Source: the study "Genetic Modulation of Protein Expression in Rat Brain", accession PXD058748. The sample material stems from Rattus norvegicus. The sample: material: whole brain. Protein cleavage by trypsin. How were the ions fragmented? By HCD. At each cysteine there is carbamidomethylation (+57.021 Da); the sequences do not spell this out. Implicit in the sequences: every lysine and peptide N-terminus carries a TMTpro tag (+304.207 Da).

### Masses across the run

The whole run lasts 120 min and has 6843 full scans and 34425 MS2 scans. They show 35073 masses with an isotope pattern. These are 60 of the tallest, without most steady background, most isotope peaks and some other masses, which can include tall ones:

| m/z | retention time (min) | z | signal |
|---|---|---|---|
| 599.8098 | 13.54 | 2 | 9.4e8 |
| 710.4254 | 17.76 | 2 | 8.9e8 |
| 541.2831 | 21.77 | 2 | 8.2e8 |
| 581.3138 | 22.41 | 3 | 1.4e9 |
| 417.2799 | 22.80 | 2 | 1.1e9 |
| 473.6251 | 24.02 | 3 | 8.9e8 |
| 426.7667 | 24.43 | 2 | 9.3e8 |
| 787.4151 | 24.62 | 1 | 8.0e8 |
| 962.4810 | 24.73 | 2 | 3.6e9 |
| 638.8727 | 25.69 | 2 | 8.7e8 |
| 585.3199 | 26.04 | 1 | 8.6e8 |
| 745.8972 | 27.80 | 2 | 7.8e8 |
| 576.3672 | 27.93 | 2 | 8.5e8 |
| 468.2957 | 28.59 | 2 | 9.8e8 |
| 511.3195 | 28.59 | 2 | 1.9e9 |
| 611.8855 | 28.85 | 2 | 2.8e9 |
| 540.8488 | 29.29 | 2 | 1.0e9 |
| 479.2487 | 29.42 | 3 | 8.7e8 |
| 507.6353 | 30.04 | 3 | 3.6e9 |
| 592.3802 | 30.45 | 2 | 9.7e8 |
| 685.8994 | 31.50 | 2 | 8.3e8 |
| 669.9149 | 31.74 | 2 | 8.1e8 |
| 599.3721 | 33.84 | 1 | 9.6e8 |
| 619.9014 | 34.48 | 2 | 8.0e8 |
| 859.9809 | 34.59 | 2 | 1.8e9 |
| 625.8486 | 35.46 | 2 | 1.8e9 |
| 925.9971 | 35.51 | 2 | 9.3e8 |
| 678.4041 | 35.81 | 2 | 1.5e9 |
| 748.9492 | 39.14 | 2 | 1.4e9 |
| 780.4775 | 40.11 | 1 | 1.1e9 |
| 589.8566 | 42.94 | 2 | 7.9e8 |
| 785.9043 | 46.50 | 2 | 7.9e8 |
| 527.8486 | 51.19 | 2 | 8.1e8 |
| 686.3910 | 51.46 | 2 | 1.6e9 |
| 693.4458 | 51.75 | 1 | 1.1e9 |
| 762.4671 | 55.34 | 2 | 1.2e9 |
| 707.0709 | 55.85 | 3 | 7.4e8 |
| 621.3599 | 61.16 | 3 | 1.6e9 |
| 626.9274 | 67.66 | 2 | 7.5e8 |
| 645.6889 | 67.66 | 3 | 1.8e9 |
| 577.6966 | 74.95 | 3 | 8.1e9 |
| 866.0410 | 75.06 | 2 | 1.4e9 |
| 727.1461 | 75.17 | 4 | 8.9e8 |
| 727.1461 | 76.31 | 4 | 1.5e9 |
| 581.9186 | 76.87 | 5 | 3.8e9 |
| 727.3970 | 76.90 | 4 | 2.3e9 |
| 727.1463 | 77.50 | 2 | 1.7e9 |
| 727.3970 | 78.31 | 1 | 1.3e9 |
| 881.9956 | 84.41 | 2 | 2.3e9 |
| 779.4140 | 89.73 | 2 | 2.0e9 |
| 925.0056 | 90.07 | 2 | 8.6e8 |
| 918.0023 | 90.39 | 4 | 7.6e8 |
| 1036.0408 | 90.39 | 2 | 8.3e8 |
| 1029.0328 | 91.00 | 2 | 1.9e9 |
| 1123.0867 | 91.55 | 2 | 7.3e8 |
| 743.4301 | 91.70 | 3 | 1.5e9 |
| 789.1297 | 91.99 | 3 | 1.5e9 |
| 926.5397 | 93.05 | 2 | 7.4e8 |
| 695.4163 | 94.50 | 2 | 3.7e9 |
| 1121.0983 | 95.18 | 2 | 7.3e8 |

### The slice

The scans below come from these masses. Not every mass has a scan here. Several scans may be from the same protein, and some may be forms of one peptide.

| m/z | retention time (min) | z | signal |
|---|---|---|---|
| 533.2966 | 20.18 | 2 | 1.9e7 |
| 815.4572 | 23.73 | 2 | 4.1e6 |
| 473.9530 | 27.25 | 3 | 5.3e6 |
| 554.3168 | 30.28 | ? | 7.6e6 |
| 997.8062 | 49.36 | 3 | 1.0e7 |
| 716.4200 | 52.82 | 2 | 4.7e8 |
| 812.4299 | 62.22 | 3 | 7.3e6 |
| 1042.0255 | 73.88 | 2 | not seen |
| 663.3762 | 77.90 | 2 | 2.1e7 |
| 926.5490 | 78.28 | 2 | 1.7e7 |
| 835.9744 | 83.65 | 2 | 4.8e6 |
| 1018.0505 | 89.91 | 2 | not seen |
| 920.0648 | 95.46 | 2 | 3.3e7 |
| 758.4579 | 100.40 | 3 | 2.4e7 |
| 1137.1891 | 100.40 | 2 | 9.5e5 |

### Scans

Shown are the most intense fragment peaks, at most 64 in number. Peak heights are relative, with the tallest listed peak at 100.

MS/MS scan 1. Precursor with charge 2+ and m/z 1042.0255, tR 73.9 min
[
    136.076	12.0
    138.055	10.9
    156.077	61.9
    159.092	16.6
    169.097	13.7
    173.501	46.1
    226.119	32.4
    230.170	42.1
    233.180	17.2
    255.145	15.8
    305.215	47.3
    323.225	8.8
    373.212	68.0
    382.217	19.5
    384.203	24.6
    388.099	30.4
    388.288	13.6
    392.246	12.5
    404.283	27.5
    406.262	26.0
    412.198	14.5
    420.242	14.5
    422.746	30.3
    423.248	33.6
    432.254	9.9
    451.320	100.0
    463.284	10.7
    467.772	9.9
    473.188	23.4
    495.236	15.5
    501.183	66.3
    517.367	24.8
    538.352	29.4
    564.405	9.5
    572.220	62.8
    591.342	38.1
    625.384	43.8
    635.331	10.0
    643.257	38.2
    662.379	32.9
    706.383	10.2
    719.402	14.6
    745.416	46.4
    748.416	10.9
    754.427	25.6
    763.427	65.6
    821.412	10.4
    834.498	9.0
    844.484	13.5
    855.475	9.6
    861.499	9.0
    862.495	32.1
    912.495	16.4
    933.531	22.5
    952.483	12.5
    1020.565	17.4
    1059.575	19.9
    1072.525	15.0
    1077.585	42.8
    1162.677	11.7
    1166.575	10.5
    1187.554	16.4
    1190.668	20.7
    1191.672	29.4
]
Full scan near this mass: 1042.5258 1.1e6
Marked peaks: y1+ +H = 156.077; y2+ +V = 255.145; b1+ +S = 392.246; b3+ +WQ = 706.383; b4+ +D = 821.412; imm Y = 136.076; imm W = 159.092; cleaved tag = 305.215
Proposed peptide: SWQDSSVSYAAGALTVH - very likely
Source protein: Protein MEMO1 (Memo1, Q4QQR9)

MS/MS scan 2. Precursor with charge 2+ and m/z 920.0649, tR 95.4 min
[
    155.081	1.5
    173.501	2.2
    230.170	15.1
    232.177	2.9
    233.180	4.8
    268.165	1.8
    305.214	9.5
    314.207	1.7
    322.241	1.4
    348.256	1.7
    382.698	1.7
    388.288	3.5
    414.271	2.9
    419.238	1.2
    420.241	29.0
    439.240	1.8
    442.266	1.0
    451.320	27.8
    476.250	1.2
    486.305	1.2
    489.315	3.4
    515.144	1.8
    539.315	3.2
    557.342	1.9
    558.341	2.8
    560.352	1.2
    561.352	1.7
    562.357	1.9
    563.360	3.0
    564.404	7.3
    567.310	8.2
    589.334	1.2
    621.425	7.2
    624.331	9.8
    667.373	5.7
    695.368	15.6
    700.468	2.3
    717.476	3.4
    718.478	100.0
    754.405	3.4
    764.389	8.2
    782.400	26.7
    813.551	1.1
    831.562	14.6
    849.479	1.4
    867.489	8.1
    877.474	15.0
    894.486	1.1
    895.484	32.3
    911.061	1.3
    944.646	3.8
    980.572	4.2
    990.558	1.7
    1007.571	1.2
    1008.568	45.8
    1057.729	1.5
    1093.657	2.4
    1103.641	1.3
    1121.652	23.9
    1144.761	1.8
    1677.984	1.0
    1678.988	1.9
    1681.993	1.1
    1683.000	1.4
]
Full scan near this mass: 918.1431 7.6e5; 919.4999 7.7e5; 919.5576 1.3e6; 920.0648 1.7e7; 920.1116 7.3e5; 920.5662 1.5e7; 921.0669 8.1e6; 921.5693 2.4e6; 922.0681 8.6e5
Marked peaks: y1+ +K = 451.320; y2+ +L = 564.404; y3+ +G = 621.425; y4+ +P = 718.478; y5+ +L = 831.562; y6+ +L = 944.646; y7+ +L = 1057.729; y8+ +S = 1144.761; b1+ +D = 420.241; b2+ +F = 567.310; b3+ +G = 624.331; b4+ +A = 695.368; b5+ +S = 782.400; b6+ +L = 895.484; b7+ +L = 1008.568; b8+ +L = 1121.652; y4-H2O+ = 700.468; b5-H2O+ = 764.389; b6-H2O+ = 877.474; b7-H2O+ = 990.558; b8-H2O+ = 1103.641; a2+ = 539.315; a4+ = 667.373; a5+ = 754.405; a6+ = 867.489; a7+ = 980.572; a8+ = 1093.657; p-H2O++ = 911.061; internal PG = 155.081; internal LPG = 268.165; internal SLL = 314.207; cleaved tag = 305.214
Proposed peptide: DFGASLLLPGLK - near certain
Source protein: Small ribosomal subunit protein mS27 (Mrps27, D4A3E8)

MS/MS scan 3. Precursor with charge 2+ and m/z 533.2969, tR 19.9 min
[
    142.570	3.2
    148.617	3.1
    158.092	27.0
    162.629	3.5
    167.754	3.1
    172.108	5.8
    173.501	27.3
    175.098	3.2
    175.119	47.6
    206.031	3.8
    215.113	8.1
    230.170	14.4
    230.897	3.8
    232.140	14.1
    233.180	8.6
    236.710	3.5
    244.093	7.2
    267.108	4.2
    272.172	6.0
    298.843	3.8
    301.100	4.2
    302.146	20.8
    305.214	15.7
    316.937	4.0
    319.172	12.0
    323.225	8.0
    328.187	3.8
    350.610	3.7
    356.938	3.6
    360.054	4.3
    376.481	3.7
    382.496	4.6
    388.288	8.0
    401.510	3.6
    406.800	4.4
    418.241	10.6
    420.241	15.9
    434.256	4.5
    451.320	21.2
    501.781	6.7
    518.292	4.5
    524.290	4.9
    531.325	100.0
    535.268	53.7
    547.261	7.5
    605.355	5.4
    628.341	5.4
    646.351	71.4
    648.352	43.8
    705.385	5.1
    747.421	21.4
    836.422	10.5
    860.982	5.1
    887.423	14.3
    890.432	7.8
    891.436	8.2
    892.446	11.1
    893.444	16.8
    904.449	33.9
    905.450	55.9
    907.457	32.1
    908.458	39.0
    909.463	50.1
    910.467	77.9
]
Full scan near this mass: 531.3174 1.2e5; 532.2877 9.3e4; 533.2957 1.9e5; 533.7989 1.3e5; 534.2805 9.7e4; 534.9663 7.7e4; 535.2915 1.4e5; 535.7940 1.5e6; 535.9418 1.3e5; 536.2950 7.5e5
Marked peaks: y1+ +R = 175.119; y2+ +G = 232.140; y3+ +S = 319.172; y4+ +V = 418.241; y5+ +I = 531.325; y6+ +D = 646.351; b1+ +D = 420.241; b2+ +D = 535.268; b3+ +I = 648.352; b4+ +V = 747.421; y1-NH3+ = 158.092; y2-NH3+ = 215.113; y3-NH3+ = 302.146; y6-H2O+ = 628.341; p-H2O++ = 524.290; internal DIV = 328.187; cleaved tag = 305.214
Proposed peptide: DDIVSGR - near certain
Source protein: Erythrocyte membrane protein band 4.1-like 3 (Epb41l3, A0A8I6AUN0)

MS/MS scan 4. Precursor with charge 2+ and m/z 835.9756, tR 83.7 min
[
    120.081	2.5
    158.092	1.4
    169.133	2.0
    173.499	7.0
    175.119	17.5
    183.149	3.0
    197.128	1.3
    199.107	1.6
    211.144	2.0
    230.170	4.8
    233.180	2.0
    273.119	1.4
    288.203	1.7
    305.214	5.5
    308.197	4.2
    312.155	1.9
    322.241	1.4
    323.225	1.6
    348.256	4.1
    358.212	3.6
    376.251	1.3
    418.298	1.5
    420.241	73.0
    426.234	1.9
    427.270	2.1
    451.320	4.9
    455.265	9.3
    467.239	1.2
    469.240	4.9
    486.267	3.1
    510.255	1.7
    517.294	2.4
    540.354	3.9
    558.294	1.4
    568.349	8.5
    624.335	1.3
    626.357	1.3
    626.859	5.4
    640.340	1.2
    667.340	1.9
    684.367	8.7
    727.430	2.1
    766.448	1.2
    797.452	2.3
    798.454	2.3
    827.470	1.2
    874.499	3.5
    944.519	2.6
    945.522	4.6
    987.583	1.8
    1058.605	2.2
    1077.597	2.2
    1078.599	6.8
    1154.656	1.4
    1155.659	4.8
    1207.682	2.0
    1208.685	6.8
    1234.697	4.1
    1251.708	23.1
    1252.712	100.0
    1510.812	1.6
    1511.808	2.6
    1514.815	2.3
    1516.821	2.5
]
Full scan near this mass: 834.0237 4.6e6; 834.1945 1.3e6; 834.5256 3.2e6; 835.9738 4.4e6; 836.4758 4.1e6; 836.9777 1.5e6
Marked peaks: y1+ +R = 175.119; y4+ +PVD = 486.267; y6+ +PT = 684.367; y7+ +I = 797.452; y8+ +F = 944.519; y10+ +PI = 1154.656; y11+ +P = 1251.708; y11++ = 626.357; b1+ +D = 420.241; b2+ +P = 517.294; b4+ +PI = 727.430; b5+ +F = 874.499; b6+ +I = 987.583; y1-NH3+ = 158.092; y2-NH3+ = 273.119; y4-NH3+ = 469.240; y6-NH3+ = 667.340; internal PV-CO = 169.133; internal PI-CO = 183.149; internal PV = 197.128; internal PT = 199.107; internal PI = 211.144; internal PPI = 308.197; internal PVD = 312.155; internal PIF = 358.212; internal PPIF = 455.265; internal PTPVD = 510.255; internal PPIFI = 568.349; imm F = 120.081; cleaved tag = 305.214; y7+ M+1 = 798.454
Proposed peptide: DPPIFIPTPVDR - near certain
Source protein: Nucleoporin 205 (Nup205, A0A8I5ZJ67)

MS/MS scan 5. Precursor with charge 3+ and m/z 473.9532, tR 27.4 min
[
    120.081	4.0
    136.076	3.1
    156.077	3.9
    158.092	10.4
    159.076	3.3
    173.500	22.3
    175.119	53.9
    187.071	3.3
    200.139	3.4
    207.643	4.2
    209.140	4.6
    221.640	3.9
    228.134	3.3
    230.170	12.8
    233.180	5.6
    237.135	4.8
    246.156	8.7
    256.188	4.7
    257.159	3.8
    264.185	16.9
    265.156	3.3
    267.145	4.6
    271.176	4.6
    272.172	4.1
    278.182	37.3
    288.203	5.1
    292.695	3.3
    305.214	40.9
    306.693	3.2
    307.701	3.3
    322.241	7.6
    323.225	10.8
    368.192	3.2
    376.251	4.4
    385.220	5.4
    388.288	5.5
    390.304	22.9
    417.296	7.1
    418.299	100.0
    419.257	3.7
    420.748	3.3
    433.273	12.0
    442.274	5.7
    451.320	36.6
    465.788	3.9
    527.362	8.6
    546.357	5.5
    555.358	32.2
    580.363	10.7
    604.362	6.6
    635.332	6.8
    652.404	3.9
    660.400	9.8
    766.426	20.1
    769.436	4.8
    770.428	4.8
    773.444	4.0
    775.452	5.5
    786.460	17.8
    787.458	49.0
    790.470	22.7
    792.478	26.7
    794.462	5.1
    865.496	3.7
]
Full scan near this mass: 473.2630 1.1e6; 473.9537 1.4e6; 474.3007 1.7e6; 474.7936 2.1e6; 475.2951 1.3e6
Marked peaks: y1+ +K = 451.320; y2+ +E = 580.363; y4+ +GE = 766.426; y5+ +V = 865.496; b1+ +I = 418.299; b2+ +H = 555.358; b2++ = 278.182; b5++ +VGE = 420.748; a1+ = 390.304; a2+ = 527.362; cleaved tag = 305.214
Proposed peptide: IHVGEEK - near certain
Source protein: Seizure 6-like protein (Sez6l, D4AD89)

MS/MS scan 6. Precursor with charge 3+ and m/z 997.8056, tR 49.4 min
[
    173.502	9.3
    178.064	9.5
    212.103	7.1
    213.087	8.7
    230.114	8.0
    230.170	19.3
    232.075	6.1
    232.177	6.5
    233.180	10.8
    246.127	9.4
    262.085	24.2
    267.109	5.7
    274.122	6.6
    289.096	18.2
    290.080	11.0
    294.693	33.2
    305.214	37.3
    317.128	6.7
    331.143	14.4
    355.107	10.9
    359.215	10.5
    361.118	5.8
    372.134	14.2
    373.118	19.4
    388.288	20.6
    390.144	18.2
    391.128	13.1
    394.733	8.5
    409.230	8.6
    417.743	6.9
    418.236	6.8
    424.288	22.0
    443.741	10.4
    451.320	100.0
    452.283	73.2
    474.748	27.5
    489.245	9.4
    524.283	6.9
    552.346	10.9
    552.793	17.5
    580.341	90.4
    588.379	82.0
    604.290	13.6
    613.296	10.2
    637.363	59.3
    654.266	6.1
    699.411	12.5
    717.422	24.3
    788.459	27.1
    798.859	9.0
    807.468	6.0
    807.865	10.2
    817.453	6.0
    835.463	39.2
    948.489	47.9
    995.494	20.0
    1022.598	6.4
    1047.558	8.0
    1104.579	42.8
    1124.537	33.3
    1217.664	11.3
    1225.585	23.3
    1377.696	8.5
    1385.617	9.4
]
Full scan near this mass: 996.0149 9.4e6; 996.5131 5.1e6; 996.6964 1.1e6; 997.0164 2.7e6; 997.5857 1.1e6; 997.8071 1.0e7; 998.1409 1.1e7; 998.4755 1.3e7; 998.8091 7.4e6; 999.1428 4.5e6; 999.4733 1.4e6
Marked peaks: y1+ +K = 451.320; y2+ +H = 588.379; y2++ = 294.693; y3+ +E = 717.422; y3++ = 359.215; y4+ +A = 788.459; y4++ = 394.733; y5+ +C = 948.489; y5++ = 474.748; y6+ +V = 1047.558; y6++ = 524.283; y7+ +G = 1104.579; y7++ = 552.793; y8+ +L = 1217.664; y9+ +C = 1377.696; b1+ +F = 452.283; b2+ +Q = 580.341; b3+ +G = 637.363; b5+ +PT = 835.463; b6+ +C = 995.494; b7+ +E = 1124.537; b8+ +T = 1225.585; b9+ +C = 1385.617; y3-H2O+ = 699.411; b5-H2O+ = 817.453; a1+ = 424.288; a2+ = 552.346; a5+ = 807.468; internal QT-H2O = 212.103; internal QT = 230.114; internal CA = 232.075; internal CL-CO = 246.127; internal TC = 262.085; internal EH = 267.109; internal CL = 274.122; internal CQ = 289.096; internal CE = 290.080; internal GVC = 317.128; internal CLG = 331.143; internal CAE = 361.118; internal TCQ-H2O = 372.134; internal TCE-H2O = 373.118; internal TCQ = 390.144; internal TCE = 391.128; cleaved tag = 305.214
Proposed peptide: FQGPTCETCQTCLGVCAEHK - near certain
Source protein: Integrin beta-1 (Itgb1, P49134)

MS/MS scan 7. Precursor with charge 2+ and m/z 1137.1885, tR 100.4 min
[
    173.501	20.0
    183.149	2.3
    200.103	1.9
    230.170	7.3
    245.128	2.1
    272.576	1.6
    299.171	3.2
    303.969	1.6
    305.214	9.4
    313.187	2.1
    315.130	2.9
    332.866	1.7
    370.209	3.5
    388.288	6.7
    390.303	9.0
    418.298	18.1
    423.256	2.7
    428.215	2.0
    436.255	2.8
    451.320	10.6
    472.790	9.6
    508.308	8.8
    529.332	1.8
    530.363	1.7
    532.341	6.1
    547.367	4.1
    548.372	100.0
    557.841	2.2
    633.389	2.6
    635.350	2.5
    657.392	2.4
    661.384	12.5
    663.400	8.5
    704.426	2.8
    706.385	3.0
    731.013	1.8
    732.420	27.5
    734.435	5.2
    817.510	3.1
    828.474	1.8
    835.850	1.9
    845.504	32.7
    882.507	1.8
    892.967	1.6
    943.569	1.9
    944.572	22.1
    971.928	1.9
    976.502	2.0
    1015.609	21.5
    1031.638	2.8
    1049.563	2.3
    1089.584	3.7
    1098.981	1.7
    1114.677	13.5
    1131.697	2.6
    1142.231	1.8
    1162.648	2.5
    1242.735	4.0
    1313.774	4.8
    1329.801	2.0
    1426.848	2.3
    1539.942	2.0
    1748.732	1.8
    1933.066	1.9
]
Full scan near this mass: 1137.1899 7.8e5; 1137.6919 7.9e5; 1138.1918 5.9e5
Marked peaks: y1+ +K = 451.320; y2+ +P = 548.372; y3+ +D = 663.400; y4+ +A = 734.435; y7+ +AII = 1031.638; y10+ +AVQ = 1329.801; b1+ +I = 418.298; b2+ +N = 532.341; b3+ +E = 661.384; b4+ +A = 732.420; b5+ +I = 845.504; b6+ +V = 944.572; b7+ +A = 1015.609; b8+ +V = 1114.677; b9+ +Q = 1242.735; b10+ +A = 1313.774; b11+ +I = 1426.848; b12+ +I = 1539.942; y2-H2O+ = 530.363; y6-NH3+ = 943.569; b5-NH3+ = 828.474; a1+ = 390.303; a3+ = 633.389; a4+ = 704.426; a5+ = 817.510; internal QA = 200.103; internal AVQ = 299.171; internal QAI = 313.187; internal NEA = 315.130; internal AVQA = 370.209; internal NEAI = 428.215; cleaved tag = 305.214
Proposed peptide: INEAIVAVQAIIADPK - near certain
Source protein: RNA transcription, translation and transport factor protein (Rtraf, Q6QI16)

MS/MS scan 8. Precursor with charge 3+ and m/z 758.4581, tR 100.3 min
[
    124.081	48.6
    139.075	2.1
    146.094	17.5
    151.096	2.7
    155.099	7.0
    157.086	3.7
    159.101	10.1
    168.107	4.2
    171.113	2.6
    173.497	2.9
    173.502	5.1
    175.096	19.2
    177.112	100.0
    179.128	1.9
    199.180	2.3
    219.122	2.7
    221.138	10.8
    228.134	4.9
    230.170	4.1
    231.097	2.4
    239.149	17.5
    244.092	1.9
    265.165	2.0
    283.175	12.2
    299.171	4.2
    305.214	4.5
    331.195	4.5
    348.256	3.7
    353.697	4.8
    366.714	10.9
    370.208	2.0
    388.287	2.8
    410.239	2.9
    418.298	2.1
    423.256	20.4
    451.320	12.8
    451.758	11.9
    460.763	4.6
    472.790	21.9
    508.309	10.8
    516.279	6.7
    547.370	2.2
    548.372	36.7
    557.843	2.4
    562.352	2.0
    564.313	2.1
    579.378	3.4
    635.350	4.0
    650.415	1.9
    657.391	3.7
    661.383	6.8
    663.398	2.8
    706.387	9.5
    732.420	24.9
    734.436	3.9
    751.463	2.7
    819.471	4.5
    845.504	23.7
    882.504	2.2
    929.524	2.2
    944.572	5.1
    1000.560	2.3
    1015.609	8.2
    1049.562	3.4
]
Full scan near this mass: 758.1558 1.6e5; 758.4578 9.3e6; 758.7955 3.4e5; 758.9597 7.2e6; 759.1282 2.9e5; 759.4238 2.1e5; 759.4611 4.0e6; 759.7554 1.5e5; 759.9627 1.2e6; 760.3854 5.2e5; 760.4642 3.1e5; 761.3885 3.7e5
Same neutral mass as scan 7, in a different charge state and at about the same time. The peaks in common include that scan's b4+, b5+, b6+, b7+, y1+, y2+, y3+ and y4+.
Marked peaks: y1+ +K = 451.320; y2+ +P = 548.372; y3+ +D = 663.398; y4+ +A = 734.436; b1+ +I = 418.298; b3+ +NE = 661.383; b4+ +A = 732.420; b5+ +I = 845.504; b6+ +V = 944.572; b7+ +A = 1015.609; internal AVQ = 299.171; internal AVQA = 370.208; cleaved tag = 305.214
Proposed peptide: INEAIVAVQAIIADPK - near certain
Source protein: RNA transcription, translation and transport factor protein (Rtraf, Q6QI16)

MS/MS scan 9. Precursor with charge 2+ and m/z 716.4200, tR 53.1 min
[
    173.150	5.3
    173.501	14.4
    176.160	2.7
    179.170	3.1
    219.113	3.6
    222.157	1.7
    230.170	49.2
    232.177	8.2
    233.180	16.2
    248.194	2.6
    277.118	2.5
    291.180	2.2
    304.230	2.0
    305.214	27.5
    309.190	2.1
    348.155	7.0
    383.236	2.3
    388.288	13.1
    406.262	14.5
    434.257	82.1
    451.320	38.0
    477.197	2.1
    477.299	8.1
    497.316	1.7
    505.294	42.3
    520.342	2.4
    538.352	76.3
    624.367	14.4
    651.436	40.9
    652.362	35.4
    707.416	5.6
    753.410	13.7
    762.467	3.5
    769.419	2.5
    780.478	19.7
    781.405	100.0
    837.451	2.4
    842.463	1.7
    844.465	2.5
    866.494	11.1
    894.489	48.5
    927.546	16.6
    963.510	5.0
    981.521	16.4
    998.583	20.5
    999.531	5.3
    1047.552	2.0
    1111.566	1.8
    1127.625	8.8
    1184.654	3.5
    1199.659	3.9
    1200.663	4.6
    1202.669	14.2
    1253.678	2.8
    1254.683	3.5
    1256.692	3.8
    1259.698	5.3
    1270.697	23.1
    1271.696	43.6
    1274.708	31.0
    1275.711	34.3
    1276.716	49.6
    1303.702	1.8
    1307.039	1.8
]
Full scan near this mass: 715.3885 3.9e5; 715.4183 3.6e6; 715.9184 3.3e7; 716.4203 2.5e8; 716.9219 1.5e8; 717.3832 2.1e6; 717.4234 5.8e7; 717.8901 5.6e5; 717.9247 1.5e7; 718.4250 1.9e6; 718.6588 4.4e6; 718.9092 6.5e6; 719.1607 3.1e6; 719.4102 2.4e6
Marked peaks: y1+ +K = 451.320; y2+ +S = 538.352; y3+ +I = 651.436; y4+ +E = 780.478; y5+ +F = 927.546; y6+ +A = 998.583; b1+ +E = 434.257; b2+ +A = 505.294; b3+ +F = 652.362; b4+ +E = 781.405; b5+ +I = 894.489; b6+ +S = 981.521; y2-H2O+ = 520.342; y4-H2O+ = 762.467; b6-H2O+ = 963.510; a1+ = 406.262; a2+ = 477.299; a3+ = 624.367; a4+ = 753.410; a5+ = 866.494; p-H2O++ = 707.416; internal AF = 219.113; internal FE = 277.118; internal AFE = 348.155; cleaved tag = 305.214
Proposed peptide: EAFEISK - near certain
Source protein: 14-3-3 protein eta (Ywhah, P68511) (or a close relative)

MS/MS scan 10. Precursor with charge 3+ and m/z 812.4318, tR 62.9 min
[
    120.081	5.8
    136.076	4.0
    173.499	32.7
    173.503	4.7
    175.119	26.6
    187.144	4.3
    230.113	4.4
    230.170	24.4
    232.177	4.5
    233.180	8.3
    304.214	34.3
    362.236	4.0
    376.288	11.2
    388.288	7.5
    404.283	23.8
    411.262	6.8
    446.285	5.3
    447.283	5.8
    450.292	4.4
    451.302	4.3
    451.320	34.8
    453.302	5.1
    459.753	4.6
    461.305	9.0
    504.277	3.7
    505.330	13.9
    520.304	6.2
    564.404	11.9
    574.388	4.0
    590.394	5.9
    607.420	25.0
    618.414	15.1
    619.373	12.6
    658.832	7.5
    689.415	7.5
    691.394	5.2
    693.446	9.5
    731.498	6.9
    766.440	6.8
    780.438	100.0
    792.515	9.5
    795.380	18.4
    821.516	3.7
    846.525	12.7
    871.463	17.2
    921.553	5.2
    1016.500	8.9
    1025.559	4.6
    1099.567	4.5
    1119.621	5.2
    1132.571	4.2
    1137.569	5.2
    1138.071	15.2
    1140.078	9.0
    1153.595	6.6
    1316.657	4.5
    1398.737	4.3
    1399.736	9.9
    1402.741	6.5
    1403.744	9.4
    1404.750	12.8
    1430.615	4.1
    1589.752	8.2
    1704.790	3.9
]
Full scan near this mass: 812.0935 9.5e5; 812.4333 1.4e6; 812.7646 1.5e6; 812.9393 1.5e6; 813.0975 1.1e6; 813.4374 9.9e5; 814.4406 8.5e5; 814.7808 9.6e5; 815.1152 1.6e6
Marked peaks: y1+ +R = 175.119; y2+ +K = 607.420; y2++ = 304.214; y4+ +VD = 821.516; y4++ = 411.262; y7+ +GCD = 1153.595; y8+ +Y = 1316.657; y8++ = 658.832; y11+ +GSE = 1589.752; y11++ = 795.380; y12+ +D = 1704.790; y15++ +TLL = 1016.500; b1+ +V = 404.283; b2+ +T = 505.330; b3+ +L = 618.414; b4+ +L = 731.498; b5+ +D = 846.525; b8+ +GSE = 1119.621; y2-NH3+ = 590.394; a1+ = 376.288; imm Y = 136.076
Proposed peptide: VTLLDGSEYGCDVDKR - near certain
Source protein: Erythrocyte membrane protein band 4.1-like 3 (Epb41l3, A0A8I6AUN0)

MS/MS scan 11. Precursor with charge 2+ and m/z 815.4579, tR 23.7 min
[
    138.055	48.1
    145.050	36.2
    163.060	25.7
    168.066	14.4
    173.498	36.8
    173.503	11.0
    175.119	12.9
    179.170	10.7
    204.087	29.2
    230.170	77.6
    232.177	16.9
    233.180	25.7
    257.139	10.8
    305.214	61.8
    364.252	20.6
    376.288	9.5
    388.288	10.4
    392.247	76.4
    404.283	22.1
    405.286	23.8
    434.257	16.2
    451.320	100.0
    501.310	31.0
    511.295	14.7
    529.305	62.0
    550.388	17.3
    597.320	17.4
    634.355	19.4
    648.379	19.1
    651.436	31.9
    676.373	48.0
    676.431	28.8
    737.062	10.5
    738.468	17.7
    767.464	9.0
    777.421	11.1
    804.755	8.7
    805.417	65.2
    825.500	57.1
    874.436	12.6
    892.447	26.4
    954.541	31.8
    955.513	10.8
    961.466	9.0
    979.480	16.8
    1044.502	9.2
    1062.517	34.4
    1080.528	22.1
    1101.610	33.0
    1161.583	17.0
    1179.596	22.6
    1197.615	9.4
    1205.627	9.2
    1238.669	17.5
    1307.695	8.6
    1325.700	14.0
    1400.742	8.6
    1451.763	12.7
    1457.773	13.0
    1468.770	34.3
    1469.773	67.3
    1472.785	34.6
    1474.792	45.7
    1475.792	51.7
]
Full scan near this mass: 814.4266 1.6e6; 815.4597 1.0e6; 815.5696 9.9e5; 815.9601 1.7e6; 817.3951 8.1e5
Marked peaks: y1+ +K = 451.320; y2+ +V = 550.388; y3+ +T = 651.436; y4+ +S = 738.468; y5+ +S = 825.500; y6+ +E = 954.541; y7+ +F = 1101.610; y8+ +H = 1238.669; b1+ +S = 392.247; b2+ +H = 529.305; b3+ +F = 676.373; b4+ +E = 805.417; b5+ +S = 892.447; b6+ +S = 979.480; b7+ +T = 1080.528; b8+ +V = 1179.596; b2-H2O+ = 511.295; b5-H2O+ = 874.436; b6-H2O+ = 961.466; b7-H2O+ = 1062.517; b8-H2O+ = 1161.583; a1+ = 364.252; a2+ = 501.310; a3+ = 648.379; a4+ = 777.421; cleaved tag = 305.214
Proposed peptide: SHFESSTVK - near certain
Source protein: Erythrocyte membrane protein band 4.1-like 3 (Epb41l3, A0A8I6AUN0)

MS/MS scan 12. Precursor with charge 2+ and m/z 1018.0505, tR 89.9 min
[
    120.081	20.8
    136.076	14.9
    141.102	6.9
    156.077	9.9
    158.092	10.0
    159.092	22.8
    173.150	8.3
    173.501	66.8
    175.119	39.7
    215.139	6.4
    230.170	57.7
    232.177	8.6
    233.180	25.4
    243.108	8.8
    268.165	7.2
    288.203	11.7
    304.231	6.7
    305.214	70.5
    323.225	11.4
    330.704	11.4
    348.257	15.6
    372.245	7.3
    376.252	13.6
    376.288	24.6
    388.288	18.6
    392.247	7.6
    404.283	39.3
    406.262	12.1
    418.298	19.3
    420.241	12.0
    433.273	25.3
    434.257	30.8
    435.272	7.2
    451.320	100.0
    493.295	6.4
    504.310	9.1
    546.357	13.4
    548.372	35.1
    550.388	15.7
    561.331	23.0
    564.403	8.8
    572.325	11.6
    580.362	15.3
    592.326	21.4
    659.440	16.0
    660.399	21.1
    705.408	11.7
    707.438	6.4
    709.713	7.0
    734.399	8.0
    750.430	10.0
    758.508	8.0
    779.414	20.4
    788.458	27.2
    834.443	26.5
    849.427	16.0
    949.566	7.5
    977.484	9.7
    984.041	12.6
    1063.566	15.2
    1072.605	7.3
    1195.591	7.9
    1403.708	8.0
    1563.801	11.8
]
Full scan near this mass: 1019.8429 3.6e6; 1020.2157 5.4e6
Marked peaks: y1+ +K = 451.320; y2+ +E = 580.362; b1+ +E = 434.257; b3+ +SA = 592.326; b5+ +AA = 734.399; b6+ +D = 849.427; b8+ +AG = 977.484; b10+ +FA = 1195.591; a1+ = 406.262; a2+ = 493.295; imm F = 120.081; cleaved tag = 305.214
Proposed peptide: ESAAADAGFALFEK - near certain
Source protein: RNA-binding protein 5 (Rbm5, B2GV05)

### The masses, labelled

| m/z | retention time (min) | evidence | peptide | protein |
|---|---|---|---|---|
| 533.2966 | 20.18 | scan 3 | DDIVSGR | Epb41l3 |
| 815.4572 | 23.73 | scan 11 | SHFESSTVK | Epb41l3 |
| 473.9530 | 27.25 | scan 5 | IHVGEEK | Sez6l |
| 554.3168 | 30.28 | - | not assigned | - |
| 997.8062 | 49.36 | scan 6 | FQGPTCETCQTCLGVCAEHK | Itgb1 |
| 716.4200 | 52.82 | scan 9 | EAFEISK | Ywhah (or a close relative) |
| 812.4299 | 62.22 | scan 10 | VTLLDGSEYGCDVDKR | Epb41l3 |
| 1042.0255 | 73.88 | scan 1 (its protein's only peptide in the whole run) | SWQDSSVSYAAGALTVH | Memo1 (rests on one peptide) |
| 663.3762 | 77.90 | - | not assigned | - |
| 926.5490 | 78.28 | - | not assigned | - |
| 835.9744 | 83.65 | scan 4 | DPPIFIPTPVDR | Nup205 |
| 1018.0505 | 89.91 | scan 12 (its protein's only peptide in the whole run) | ESAAADAGFALFEK | Rbm5 (rests on one peptide) |
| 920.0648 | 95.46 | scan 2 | DFGASLLLPGLK | Mrps27 |
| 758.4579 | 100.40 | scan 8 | INEAIVAVQAIIADPK | Rtraf |
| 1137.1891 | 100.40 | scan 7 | INEAIVAVQAIIADPK | Rtraf |

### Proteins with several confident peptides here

- Scans 3, 10 and 11: 3 peptides of Erythrocyte membrane protein band 4.1-like 3 (Epb41l3, A0A8I6AUN0). These scans cover residues 117-132, 214-220 and 784-792 of its 927 residues.